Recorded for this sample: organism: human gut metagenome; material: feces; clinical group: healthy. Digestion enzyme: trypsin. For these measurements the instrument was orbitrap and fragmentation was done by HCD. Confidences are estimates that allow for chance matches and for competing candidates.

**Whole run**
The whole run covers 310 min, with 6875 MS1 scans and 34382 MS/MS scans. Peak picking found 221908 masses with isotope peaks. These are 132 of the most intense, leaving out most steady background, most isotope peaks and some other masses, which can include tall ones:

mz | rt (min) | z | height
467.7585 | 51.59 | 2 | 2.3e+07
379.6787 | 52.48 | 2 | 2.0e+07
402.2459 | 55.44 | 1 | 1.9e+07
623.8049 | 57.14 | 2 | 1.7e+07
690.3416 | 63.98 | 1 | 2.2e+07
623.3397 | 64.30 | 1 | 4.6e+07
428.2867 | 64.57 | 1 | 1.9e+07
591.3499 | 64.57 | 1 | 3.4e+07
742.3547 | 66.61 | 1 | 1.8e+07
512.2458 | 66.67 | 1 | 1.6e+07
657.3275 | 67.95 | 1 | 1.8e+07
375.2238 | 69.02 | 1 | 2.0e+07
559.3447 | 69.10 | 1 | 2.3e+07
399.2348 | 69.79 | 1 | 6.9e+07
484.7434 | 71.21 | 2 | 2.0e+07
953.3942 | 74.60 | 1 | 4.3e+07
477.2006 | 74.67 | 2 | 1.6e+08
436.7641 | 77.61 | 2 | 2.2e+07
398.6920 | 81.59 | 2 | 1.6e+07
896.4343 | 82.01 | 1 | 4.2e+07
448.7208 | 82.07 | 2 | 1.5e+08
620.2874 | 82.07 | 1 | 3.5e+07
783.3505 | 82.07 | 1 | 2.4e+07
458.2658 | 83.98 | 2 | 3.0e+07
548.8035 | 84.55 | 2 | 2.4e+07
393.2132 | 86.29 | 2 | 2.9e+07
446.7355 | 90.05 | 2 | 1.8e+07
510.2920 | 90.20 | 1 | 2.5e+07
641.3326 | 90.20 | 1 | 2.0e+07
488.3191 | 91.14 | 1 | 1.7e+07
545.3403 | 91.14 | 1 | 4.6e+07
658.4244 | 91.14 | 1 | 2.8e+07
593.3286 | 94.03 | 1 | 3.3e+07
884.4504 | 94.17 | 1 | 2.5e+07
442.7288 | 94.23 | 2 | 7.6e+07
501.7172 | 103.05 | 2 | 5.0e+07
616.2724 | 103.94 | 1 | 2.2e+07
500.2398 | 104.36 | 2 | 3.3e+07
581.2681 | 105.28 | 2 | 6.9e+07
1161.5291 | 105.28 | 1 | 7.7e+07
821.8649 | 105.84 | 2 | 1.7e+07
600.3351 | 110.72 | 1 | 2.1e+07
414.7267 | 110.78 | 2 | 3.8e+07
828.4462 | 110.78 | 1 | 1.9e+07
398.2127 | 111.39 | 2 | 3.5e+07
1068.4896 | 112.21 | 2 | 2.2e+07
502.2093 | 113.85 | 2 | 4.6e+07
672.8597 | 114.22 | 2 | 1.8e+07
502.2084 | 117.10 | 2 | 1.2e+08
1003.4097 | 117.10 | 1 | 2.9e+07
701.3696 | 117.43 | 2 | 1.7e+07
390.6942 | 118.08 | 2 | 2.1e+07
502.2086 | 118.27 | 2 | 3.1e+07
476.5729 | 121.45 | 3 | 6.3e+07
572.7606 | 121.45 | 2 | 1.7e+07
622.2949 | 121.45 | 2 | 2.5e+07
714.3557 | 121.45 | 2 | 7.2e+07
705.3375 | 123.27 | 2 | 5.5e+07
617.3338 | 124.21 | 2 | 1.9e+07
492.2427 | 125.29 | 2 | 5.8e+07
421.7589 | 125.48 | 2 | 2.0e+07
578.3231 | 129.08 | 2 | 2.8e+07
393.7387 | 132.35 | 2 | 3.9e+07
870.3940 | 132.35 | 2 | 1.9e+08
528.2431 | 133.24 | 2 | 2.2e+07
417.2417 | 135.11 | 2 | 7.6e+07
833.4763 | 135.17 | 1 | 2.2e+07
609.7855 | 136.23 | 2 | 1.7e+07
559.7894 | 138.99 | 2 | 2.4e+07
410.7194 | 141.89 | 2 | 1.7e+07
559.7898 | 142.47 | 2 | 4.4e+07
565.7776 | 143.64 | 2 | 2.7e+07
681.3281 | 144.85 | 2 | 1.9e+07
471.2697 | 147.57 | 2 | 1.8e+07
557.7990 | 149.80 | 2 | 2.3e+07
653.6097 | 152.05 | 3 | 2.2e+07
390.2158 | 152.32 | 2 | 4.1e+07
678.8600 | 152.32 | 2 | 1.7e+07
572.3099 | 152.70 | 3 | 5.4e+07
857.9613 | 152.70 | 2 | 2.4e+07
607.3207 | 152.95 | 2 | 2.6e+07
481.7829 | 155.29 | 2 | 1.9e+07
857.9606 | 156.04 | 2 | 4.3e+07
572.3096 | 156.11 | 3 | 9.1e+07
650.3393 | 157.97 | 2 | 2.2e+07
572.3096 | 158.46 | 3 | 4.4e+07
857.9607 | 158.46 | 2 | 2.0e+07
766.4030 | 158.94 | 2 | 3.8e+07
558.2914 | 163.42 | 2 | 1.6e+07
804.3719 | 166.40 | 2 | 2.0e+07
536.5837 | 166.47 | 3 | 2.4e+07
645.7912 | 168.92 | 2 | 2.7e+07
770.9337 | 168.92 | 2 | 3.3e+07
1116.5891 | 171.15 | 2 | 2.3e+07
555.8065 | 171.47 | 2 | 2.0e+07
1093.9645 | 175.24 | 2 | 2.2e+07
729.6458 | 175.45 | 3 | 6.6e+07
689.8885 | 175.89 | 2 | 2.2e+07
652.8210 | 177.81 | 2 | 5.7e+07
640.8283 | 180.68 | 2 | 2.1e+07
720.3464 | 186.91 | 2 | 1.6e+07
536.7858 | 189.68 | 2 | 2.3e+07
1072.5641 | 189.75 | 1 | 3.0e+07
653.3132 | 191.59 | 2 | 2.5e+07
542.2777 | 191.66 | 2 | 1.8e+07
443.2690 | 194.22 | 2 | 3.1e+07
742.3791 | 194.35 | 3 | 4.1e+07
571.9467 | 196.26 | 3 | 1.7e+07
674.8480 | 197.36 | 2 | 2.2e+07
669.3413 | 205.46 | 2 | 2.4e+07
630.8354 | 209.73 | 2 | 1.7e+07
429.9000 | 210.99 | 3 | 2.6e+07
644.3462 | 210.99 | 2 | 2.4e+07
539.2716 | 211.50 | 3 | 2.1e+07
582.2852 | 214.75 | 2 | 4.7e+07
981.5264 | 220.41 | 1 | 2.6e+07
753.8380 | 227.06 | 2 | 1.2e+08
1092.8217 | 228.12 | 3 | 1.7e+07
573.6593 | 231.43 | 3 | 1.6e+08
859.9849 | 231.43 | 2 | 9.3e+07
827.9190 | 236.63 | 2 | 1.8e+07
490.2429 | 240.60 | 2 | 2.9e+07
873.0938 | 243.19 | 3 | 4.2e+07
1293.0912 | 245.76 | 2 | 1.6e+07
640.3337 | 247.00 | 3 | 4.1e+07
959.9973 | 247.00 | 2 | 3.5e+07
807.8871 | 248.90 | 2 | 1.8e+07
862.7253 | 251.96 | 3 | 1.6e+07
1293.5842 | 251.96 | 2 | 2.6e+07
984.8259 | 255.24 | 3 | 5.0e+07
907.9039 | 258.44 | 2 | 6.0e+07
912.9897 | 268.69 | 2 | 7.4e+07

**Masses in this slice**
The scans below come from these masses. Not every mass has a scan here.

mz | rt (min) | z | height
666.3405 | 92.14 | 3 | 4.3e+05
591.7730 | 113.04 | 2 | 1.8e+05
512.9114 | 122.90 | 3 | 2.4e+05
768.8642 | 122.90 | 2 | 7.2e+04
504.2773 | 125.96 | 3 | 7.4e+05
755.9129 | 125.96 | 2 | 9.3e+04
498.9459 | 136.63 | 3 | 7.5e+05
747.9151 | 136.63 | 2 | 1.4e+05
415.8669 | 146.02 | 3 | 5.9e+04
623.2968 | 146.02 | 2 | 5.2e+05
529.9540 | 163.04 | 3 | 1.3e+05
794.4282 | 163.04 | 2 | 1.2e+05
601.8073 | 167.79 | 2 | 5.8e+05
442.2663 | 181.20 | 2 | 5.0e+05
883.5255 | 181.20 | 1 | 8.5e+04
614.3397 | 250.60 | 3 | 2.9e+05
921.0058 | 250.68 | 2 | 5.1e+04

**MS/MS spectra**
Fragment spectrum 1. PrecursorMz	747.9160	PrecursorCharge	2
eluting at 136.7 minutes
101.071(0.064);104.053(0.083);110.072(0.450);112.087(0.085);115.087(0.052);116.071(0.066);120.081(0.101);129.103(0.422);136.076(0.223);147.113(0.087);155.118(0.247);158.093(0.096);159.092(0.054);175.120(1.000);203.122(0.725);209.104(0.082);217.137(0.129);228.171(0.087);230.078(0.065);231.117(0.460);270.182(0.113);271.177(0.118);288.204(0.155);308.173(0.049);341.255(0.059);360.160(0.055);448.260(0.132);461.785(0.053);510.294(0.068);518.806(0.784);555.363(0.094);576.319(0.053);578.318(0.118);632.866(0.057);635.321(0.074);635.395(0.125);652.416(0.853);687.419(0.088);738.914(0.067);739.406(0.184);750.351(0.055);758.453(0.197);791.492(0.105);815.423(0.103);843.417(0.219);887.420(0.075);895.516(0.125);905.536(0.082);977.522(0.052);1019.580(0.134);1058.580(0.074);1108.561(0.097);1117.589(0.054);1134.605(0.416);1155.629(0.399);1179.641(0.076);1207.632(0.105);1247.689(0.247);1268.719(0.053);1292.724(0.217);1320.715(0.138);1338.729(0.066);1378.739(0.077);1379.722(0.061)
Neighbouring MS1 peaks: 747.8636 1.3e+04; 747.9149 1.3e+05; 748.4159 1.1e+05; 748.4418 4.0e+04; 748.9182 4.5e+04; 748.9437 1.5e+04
Suggested sequence: VMIDNNRPPAVLR
Confidence: 0.99
Ions assigned:
| m/z | ion |
|---|---|
| 175.12 | y(1) |
| 288.20 | y(2) |
| 555.36 | y(5) |
| 652.42 | y(6) |
| 461.79 | y(8)²⁺ |
| 518.81 | y(9)²⁺ |
| 576.32 | y(10)²⁺ |
| 632.87 | y(11)²⁺ |
| 231.12 | b(2) |
| 843.42 | b(7) |
| 1108.56 | b(10) |
| 1207.63 | b(11) |
| 1320.72 | b(12) |
| 158.09 | y(1)-NH3 |
| 271.18 | y(2)-NH3 |
| 635.40 | y(6)-NH3 |
| 791.49 | y(7)-NH3 |
| 905.54 | y(8)-NH3 |
| 1019.58 | y(9)-NH3 |
| 510.29 | y(9)-NH3²⁺ |
| 1134.61 | y(10)-NH3 |
| 1247.69 | y(11)-NH3 |
| 1378.74 | y(12)-NH3 |
| 203.12 | a(2) |
| 815.42 | a(7) |
| 1179.64 | a(11) |
| 1292.72 | a(12) |
| 738.91 | precursor-H2O²⁺ |
| 739.41 | precursor-NH3²⁺ |
| 230.08 | int. DN |
| 360.16 | int. MID |
| 104.05 | Imm-M |
| 112.09 | Imm-R-NH3 |

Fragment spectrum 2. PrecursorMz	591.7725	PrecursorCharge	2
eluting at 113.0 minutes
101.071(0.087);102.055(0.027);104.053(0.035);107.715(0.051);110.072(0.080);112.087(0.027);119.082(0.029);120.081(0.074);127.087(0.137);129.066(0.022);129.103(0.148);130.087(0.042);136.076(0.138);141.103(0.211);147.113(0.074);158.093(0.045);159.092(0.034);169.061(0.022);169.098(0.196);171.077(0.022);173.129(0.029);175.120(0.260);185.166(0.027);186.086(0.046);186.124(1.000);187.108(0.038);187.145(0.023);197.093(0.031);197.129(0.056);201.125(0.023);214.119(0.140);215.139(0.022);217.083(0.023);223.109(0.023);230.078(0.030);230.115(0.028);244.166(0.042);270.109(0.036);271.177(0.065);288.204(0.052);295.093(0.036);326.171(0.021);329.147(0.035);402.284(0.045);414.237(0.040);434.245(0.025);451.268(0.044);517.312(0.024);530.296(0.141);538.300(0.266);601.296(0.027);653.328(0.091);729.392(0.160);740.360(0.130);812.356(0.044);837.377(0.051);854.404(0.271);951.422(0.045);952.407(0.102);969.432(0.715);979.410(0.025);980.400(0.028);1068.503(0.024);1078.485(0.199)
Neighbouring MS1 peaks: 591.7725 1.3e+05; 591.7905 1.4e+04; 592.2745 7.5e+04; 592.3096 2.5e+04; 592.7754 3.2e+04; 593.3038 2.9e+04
Suggested sequence: NVDNSDSYLR
Confidence: 0.99
Ions assigned:
| m/z | ion |
|---|---|
| 175.12 | y(1) |
| 288.20 | y(2) |
| 451.27 | y(3) |
| 538.30 | y(4) |
| 653.33 | y(5) |
| 740.36 | y(6) |
| 854.40 | y(7) |
| 969.43 | y(8) |
| 1068.50 | y(9) |
| 214.12 | b(2) |
| 329.15 | b(3) |
| 158.09 | y(1)-NH3 |
| 271.18 | y(2)-NH3 |
| 434.25 | y(3)-NH3 |
| 837.38 | y(7)-NH3 |
| 951.42 | y(8)-H2O |
| 952.41 | y(8)-NH3 |
| 197.09 | b(2)-NH3 |
| 186.12 | a(2) |
| 230.08 | int. DN |
| 112.09 | Imm-R-NH3 |
| 136.08 | Imm-Y |

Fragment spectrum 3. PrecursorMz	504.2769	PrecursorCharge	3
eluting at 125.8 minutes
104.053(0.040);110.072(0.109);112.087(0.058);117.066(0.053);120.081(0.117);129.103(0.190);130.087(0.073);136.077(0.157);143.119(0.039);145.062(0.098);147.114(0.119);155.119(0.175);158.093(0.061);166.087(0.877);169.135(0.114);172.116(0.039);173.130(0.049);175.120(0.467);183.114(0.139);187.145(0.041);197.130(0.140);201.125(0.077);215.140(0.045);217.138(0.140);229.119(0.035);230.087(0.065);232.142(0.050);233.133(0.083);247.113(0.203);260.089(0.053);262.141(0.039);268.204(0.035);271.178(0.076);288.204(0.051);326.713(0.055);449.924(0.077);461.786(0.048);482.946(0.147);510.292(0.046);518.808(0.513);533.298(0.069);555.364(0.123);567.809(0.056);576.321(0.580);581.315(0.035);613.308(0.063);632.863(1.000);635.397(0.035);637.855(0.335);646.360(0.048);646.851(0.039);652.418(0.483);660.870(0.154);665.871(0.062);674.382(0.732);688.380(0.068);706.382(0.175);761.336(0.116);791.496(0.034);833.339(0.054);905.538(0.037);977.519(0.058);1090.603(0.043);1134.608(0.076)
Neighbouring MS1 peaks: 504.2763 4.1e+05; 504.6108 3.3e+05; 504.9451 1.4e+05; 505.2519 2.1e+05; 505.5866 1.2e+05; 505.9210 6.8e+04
Against scan 1, the neutral mass is about 15.99 Da heavier. Shared peaks include that scan's y(1), y(2), y(5), y(6), y(8)²⁺, y(9)²⁺, y(10)²⁺ and y(11)²⁺. Shifted by that mass: scan 1's b(2) to 247.11.
Suggested sequence: VM(ox)IDNNRPPAVLR
Confidence: 0.99
Ions assigned:
| m/z | ion |
|---|---|
| 175.12 | y(1) |
| 288.20 | y(2) |
| 555.36 | y(5) |
| 652.42 | y(6) |
| 326.71 | y(6)²⁺ |
| 461.79 | y(8)²⁺ |
| 518.81 | y(9)²⁺ |
| 576.32 | y(10)²⁺ |
| 632.86 | y(11)²⁺ |
| 706.38 | y(12)²⁺ |
| 247.11 | b(2) |
| 158.09 | y(1)-NH3 |
| 271.18 | y(2)-NH3 |
| 635.40 | y(6)-NH3 |
| 791.50 | y(7)-NH3 |
| 905.54 | y(8)-NH3 |
| 510.29 | y(9)-NH3²⁺ |
| 1134.61 | y(10)-NH3 |
| 567.81 | y(10)-NH3²⁺ |
| 674.38 | y(12)-CH4SO²⁺ |
| 183.11 | b(2)-CH4SO |
| 482.95 | precursor-CH4SO³⁺ |
| 201.13 | int. ID-CO |
| 229.12 | int. ID |
| 104.05 | Imm-M |
| 112.09 | Imm-R-NH3 |

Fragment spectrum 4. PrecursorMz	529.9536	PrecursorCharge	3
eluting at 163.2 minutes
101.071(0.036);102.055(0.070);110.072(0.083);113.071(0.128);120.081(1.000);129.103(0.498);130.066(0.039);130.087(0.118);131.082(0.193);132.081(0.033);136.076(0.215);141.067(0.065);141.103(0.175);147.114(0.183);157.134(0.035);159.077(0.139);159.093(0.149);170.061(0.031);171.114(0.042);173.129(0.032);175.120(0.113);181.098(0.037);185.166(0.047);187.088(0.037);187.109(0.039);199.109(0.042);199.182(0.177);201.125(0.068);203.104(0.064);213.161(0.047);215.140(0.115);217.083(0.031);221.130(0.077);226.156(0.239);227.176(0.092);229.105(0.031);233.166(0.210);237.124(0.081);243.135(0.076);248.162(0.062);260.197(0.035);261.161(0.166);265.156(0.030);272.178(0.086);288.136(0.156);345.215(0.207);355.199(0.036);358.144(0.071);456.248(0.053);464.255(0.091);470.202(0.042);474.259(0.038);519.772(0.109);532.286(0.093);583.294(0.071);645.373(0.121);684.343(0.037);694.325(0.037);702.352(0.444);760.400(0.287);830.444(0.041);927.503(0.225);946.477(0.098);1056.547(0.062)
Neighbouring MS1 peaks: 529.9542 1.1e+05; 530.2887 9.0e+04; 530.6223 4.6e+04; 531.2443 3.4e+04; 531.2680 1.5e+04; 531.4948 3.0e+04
Suggested sequence: GTFLIEPKPMEPTK
Confidence: 0.99
Ions assigned:
| m/z | ion |
|---|---|
| 147.11 | y(1) |
| 248.16 | y(2) |
| 345.22 | y(3) |
| 474.26 | y(4) |
| 702.35 | y(6) |
| 830.44 | y(7) |
| 927.50 | y(8) |
| 464.26 | y(8)²⁺ |
| 1056.55 | y(9) |
| 159.08 | b(2) |
| 129.10 | y(1)-H2O |
| 130.09 | y(1)-NH3 |
| 456.25 | y(4)-H2O |
| 684.34 | y(6)-H2O |
| 519.77 | y(9)-H2O²⁺ |
| 141.07 | b(2)-H2O |
| 288.14 | b(3)-H2O |
| 131.08 | a(2) |
| 171.11 | int. PT-CO |
| 181.10 | int. PT-H2O |
| 199.11 | int. PT |
| 199.18 | int. LI-CO |
| 215.14 | int. IE-CO |
| 226.16 | int. PK |
| 227.18 | int. LI |
| 233.17 | int. FL-CO |
| 243.14 | int. IE |
| 261.16 | int. FL |
| 355.20 | int. EPK |
| 358.14 | int. PME |
| 583.29 | int. PKPME |
| 102.06 | Imm-E |
| 120.08 | Imm-F |

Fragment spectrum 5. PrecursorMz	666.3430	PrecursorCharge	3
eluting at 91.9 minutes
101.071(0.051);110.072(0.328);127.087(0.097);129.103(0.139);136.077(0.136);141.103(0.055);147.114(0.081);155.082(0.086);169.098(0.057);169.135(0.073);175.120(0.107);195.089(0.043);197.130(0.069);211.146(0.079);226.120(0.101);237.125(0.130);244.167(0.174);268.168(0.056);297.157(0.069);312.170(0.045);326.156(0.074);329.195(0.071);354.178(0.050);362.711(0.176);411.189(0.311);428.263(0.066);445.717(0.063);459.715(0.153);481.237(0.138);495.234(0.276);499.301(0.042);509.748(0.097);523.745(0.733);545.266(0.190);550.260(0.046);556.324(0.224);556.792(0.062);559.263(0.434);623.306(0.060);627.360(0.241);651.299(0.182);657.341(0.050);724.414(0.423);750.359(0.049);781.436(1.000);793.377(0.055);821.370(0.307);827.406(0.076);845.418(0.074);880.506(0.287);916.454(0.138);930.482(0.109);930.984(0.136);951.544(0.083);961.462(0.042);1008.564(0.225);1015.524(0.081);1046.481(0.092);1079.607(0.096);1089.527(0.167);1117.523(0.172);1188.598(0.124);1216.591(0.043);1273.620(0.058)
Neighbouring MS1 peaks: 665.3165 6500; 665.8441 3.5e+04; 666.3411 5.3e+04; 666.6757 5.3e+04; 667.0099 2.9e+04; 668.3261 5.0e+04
Suggested sequence: HGNRGEP(ox)GPAGAVGPAGAVGPR
Confidence: 0.75
Also possible: another sequence or form, probability 0.25
Ions assigned:
| m/z | ion |
|---|---|
| 175.12 | y(1) |
| 329.20 | y(3) |
| 428.26 | y(4) |
| 499.30 | y(5) |
| 556.32 | y(6) |
| 627.36 | y(7) |
| 724.41 | y(8) |
| 362.71 | y(8)²⁺ |
| 781.44 | y(9) |
| 880.51 | y(10) |
| 951.54 | y(11) |
| 1008.56 | y(12) |
| 1079.61 | y(13) |
| 930.48 | y(21)²⁺ |
| 195.09 | b(2) |
| 651.30 | b(6) |
| 326.16 | b(6)²⁺ |
| 821.37 | b(8) |
| 411.19 | b(8)²⁺ |
| 459.72 | b(9)²⁺ |
| 495.23 | b(10)²⁺ |
| 1046.48 | b(11) |
| 523.75 | b(11)²⁺ |
| 1117.52 | b(12) |
| 559.26 | b(12)²⁺ |
| 1216.59 | b(13) |
| 1273.62 | b(14) |
| 312.17 | y(3)-NH3 |
| 550.26 | b(12)-H2O²⁺ |
| 623.31 | a(6) |
| 793.38 | a(8) |
| 1089.53 | a(12) |
| 1188.60 | a(13) |
| 127.09 | int. GP-CO |
| 141.10 | int. PA-CO |
| 155.08 | int. GP |
| 169.10 | int. PA |
| 226.12 | int. GPA |
| 297.16 | int. PAGA |
| 110.07 | Imm-H |
| 930.98 | y(21)²⁺+i |

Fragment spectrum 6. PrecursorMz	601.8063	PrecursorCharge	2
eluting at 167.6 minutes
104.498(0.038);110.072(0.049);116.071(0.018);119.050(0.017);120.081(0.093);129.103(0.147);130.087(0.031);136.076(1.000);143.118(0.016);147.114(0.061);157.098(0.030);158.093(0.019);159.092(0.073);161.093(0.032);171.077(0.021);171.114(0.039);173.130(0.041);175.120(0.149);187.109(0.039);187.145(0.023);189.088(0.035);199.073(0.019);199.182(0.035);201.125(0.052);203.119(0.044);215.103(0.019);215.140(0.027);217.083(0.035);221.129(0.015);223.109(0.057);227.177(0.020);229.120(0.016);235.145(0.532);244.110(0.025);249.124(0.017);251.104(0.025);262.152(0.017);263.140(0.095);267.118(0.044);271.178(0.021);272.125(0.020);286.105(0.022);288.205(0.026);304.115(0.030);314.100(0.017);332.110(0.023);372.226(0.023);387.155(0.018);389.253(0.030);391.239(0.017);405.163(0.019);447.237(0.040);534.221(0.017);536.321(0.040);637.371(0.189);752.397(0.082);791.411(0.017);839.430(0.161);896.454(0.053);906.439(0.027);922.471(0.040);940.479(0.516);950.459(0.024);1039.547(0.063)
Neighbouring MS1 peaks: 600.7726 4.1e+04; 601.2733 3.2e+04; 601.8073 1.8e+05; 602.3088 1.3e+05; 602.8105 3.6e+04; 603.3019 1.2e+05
Suggested sequence: YVTSDTFTLR
Confidence: 0.99
Ions assigned:
| m/z | ion |
|---|---|
| 175.12 | y(1) |
| 288.21 | y(2) |
| 389.25 | y(3) |
| 536.32 | y(4) |
| 637.37 | y(5) |
| 752.40 | y(6) |
| 839.43 | y(7) |
| 940.48 | y(8) |
| 1039.55 | y(9) |
| 263.14 | b(2) |
| 158.09 | y(1)-NH3 |
| 271.18 | y(2)-NH3 |
| 372.23 | y(3)-NH3 |
| 922.47 | y(8)-H2O |
| 235.15 | a(2) |
| 161.09 | int. TS-CO |
| 171.08 | int. TS-H2O |
| 173.13 | int. VT-CO |
| 187.15 | int. TL-CO |
| 189.09 | int. TS |
| 199.07 | int. DT-H2O |
| 201.13 | int. VT |
| 215.14 | int. TL |
| 217.08 | int. DT |
| 221.13 | int. TF-CO |
| 249.12 | int. TF |
| 286.11 | int. TSD-H2O |
| 304.12 | int. TSD |
| 405.16 | int. TSDT |
| 120.08 | Imm-F |
| 136.08 | Imm-Y |

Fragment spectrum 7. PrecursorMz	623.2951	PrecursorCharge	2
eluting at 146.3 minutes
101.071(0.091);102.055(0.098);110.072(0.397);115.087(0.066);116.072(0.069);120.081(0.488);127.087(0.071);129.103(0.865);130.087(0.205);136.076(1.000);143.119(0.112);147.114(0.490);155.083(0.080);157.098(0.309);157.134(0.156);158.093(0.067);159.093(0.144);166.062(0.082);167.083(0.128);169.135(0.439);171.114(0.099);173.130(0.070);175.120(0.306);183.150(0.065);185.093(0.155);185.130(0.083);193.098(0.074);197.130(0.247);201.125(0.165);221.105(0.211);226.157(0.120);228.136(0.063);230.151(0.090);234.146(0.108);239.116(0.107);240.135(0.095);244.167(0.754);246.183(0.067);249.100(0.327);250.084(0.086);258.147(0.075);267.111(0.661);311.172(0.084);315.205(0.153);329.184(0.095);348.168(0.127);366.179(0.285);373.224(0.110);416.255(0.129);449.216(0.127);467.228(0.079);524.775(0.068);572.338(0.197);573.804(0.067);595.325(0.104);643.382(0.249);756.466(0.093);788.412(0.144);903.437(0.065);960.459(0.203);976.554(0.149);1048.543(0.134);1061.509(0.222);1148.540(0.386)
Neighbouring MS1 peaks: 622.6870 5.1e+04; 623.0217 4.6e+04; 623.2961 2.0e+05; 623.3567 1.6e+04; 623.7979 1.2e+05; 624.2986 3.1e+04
Suggested sequence: PSTGDSEHLFR
Confidence: 0.99
Ions assigned:
| m/z | ion |
|---|---|
| 175.12 | y(1) |
| 572.34 | y(4) |
| 788.41 | y(6) |
| 903.44 | y(7) |
| 960.46 | y(8) |
| 1061.51 | y(9) |
| 1148.54 | y(10) |
| 185.09 | b(2) |
| 158.09 | y(1)-NH3 |
| 167.08 | b(2)-H2O |
| 157.10 | a(2) |
| 258.15 | a(3) |
| 467.23 | int. SEHL |
| 102.06 | Imm-E |
| 110.07 | Imm-H |
| 120.08 | Imm-F |

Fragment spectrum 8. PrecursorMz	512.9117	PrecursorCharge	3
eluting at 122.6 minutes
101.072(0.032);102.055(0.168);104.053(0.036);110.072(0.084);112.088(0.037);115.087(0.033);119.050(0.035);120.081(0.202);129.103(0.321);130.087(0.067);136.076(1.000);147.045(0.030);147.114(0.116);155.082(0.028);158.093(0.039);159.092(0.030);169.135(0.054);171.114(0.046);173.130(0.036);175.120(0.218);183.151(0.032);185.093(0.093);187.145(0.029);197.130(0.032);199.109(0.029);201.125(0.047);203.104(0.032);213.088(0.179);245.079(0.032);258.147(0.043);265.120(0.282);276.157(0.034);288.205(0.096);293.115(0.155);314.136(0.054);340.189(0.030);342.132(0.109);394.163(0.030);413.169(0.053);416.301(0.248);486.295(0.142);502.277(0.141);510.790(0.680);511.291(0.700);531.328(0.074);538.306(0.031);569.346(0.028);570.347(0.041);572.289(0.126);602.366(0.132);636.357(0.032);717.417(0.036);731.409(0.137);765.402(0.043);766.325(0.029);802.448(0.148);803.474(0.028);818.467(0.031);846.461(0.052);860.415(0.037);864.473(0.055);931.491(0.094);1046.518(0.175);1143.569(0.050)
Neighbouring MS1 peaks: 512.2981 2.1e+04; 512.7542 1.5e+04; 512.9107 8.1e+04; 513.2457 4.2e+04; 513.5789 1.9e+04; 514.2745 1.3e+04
Suggested sequence: YETPDEAEADIRK
Confidence: 0.99
Ions assigned:
| m/z | ion |
|---|---|
| 147.11 | y(1) |
| 416.30 | y(3) |
| 531.33 | y(4) |
| 602.37 | y(5) |
| 731.41 | y(6) |
| 802.45 | y(7) |
| 931.49 | y(8) |
| 1046.52 | y(9) |
| 1143.57 | y(10) |
| 572.29 | y(10)²⁺ |
| 293.12 | b(2) |
| 394.16 | b(3) |
| 129.10 | y(1)-H2O |
| 130.09 | y(1)-NH3 |
| 265.12 | a(2) |
| 314.14 | int. TPD |
| 342.13 | int. PDE |
| 413.17 | int. PDEA |
| 102.06 | Imm-E |
| 112.09 | Imm-R-NH3 |
| 136.08 | Imm-Y |

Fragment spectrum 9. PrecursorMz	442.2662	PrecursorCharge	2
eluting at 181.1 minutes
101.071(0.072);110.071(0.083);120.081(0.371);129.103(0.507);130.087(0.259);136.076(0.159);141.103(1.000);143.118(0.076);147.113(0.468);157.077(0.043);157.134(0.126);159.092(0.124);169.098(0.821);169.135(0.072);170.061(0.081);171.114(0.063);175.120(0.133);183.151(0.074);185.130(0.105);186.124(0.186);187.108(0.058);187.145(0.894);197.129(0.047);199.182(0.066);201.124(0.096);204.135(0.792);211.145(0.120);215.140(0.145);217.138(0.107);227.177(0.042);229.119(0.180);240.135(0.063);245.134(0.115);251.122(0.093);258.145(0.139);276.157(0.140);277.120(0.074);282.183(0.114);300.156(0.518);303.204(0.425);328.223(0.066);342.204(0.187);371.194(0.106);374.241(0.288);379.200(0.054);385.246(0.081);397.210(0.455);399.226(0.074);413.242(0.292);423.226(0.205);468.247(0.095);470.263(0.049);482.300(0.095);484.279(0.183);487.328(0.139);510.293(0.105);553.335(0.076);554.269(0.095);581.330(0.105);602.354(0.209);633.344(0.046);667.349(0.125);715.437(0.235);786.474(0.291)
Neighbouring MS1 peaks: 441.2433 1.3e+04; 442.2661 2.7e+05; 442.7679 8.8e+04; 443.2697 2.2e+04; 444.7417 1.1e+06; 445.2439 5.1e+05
Suggested sequence: PALDIAVGK
Confidence: 0.99
Ions assigned:
| m/z | ion |
|---|---|
| 147.11 | y(1) |
| 204.14 | y(2) |
| 303.20 | y(3) |
| 374.24 | y(4) |
| 487.33 | y(5) |
| 602.35 | y(6) |
| 715.44 | y(7) |
| 786.47 | y(8) |
| 169.10 | b(2) |
| 282.18 | b(3) |
| 397.21 | b(4) |
| 510.29 | b(5) |
| 581.33 | b(6) |
| 129.10 | y(1)-H2O |
| 130.09 | y(1)-NH3 |
| 186.12 | y(2)-H2O |
| 187.11 | y(2)-NH3 |
| 379.20 | b(4)-H2O |
| 141.10 | a(2) |
| 482.30 | a(5) |
| 553.34 | a(6) |
| 143.12 | int. AV-CO |
| 157.13 | int. AL-CO |
| 171.11 | int. AV |
| 185.13 | int. AL |
| 201.12 | int. LD-CO |
| 229.12 | int. LD |
| 300.16 | int. ALD |
| 342.20 | int. LDI |
| 399.23 | int. DIAV |
| 413.24 | int. ALDI |

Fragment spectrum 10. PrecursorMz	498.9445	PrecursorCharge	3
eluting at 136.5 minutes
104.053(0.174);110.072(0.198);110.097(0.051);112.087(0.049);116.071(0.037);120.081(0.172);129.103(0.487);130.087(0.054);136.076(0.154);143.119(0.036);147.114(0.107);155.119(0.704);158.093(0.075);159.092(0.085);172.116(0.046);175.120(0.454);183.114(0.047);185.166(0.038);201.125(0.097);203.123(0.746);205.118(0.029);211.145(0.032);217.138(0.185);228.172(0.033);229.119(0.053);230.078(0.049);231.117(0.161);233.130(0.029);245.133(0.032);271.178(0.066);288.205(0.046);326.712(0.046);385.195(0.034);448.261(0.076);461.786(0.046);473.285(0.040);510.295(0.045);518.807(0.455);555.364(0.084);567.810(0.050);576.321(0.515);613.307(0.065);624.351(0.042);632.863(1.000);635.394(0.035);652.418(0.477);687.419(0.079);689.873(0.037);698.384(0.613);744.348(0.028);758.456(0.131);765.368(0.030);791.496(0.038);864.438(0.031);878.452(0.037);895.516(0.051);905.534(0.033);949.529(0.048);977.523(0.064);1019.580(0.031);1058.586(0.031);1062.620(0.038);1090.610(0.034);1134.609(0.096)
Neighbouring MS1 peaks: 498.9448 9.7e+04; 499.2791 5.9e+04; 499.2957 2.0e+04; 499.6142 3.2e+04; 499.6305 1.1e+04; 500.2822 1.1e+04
The same neutral mass as scan 1, in a different charge state and at about the same time. Shared peaks include that scan's y(1), y(2), y(5), y(6), y(8)²⁺, y(9)²⁺, y(10)²⁺ and y(11)²⁺.
Suggested sequence: VMIDNNRPPAVLR
Confidence: 0.99
Ions assigned:
| m/z | ion |
|---|---|
| 175.12 | y(1) |
| 288.21 | y(2) |
| 555.36 | y(5) |
| 652.42 | y(6) |
| 326.71 | y(6)²⁺ |
| 461.79 | y(8)²⁺ |
| 518.81 | y(9)²⁺ |
| 576.32 | y(10)²⁺ |
| 632.86 | y(11)²⁺ |
| 698.38 | y(12)²⁺ |
| 231.12 | b(2) |
| 158.09 | y(1)-NH3 |
| 271.18 | y(2)-NH3 |
| 635.39 | y(6)-NH3 |
| 791.50 | y(7)-NH3 |
| 905.53 | y(8)-NH3 |
| 1019.58 | y(9)-NH3 |
| 510.30 | y(9)-NH3²⁺ |
| 1134.61 | y(10)-NH3 |
| 567.81 | y(10)-NH3²⁺ |
| 624.35 | y(11)-NH3²⁺ |
| 689.87 | y(12)-NH3²⁺ |
| 203.12 | a(2) |
| 201.13 | int. ID-CO |
| 217.14 | int. MI-CO |
| 229.12 | int. ID |
| 230.08 | int. DN |
| 245.13 | int. MI |
| 385.20 | int. NNR |
| 104.05 | Imm-M |
| 112.09 | Imm-R-NH3 |
Likely interfering peptide: VKLPYHATLGIQR, charge 3, m/z 499.30; its peaks: b(2) 228.17, y(4) 473.29, y(6) 687.42, y(7) 758.46, y(8) 895.52, y(9) 1058.59

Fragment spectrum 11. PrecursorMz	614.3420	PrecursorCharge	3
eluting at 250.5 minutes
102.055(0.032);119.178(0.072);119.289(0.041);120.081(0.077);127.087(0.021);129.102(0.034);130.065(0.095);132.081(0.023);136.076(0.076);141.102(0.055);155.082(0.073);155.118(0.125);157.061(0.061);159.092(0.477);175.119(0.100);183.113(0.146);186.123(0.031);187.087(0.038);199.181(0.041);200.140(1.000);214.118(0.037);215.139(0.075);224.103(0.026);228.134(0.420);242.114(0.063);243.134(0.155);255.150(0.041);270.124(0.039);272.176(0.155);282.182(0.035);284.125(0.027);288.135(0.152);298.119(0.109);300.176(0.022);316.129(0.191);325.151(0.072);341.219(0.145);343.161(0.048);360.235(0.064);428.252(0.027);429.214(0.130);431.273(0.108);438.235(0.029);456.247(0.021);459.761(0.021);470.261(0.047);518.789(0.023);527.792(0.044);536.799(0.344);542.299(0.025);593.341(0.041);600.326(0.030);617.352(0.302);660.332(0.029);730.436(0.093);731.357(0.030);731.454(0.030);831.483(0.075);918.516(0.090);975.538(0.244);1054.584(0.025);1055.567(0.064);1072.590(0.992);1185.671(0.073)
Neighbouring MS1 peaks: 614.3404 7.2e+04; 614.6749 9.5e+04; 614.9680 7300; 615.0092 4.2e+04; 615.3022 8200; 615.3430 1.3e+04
Suggested sequence: NLIEWLPGSTIWAGKR
Confidence: 0.99
Ions assigned:
| m/z | ion |
|---|---|
| 175.12 | y(1) |
| 360.24 | y(3) |
| 431.27 | y(4) |
| 617.35 | y(5) |
| 730.44 | y(6) |
| 831.48 | y(7) |
| 918.52 | y(8) |
| 459.76 | y(8)²⁺ |
| 975.54 | y(9) |
| 1072.59 | y(10) |
| 536.80 | y(10)²⁺ |
| 1185.67 | y(11) |
| 593.34 | y(11)²⁺ |
| 228.13 | b(2) |
| 341.22 | b(3) |
| 470.26 | b(4) |
| 600.33 | y(5)-NH3 |
| 1054.58 | y(10)-H2O |
| 1055.57 | y(10)-NH3 |
| 527.79 | y(10)-H2O²⁺ |
| 200.14 | a(2) |
| 127.09 | int. PG-CO |
| 155.08 | int. PG |
| 186.12 | int. GK |
| 215.14 | int. TI |
| 224.10 | int. PGS-H2O |
| 242.11 | int. PGS |
| 243.13 | int. IE |
| 288.14 | int. EW-CO |
| 298.12 | int. EW-H2O |
| 316.13 | int. EW |
| 343.16 | int. PGST |
| 429.21 | int. IEW |
| 456.25 | int. PGSTI |
| 542.30 | int. LIEW |
| 102.06 | Imm-E |
| 159.09 | Imm-W |

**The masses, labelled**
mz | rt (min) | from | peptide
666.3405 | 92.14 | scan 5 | HGNRGEP(ox)GPAGAVGPAGAVGPR (uncertain)
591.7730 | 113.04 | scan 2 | NVDNSDSYLR
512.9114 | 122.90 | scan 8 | YETPDEAEADIRK
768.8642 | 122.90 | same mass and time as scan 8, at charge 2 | YETPDEAEADIRK
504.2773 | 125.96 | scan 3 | VM(ox)IDNNRPPAVLR
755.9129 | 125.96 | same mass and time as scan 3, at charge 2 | VM(ox)IDNNRPPAVLR
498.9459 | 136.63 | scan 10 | VMIDNNRPPAVLR
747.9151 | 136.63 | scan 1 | VMIDNNRPPAVLR
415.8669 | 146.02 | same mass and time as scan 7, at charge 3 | PSTGDSEHLFR
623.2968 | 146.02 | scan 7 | PSTGDSEHLFR
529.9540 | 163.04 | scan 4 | GTFLIEPKPMEPTK
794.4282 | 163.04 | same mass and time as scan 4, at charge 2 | GTFLIEPKPMEPTK
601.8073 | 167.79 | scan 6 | YVTSDTFTLR
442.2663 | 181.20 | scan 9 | PALDIAVGK
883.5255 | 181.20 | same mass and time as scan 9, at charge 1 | PALDIAVGK
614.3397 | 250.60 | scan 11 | NLIEWLPGSTIWAGKR
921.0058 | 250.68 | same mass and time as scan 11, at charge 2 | NLIEWLPGSTIWAGKR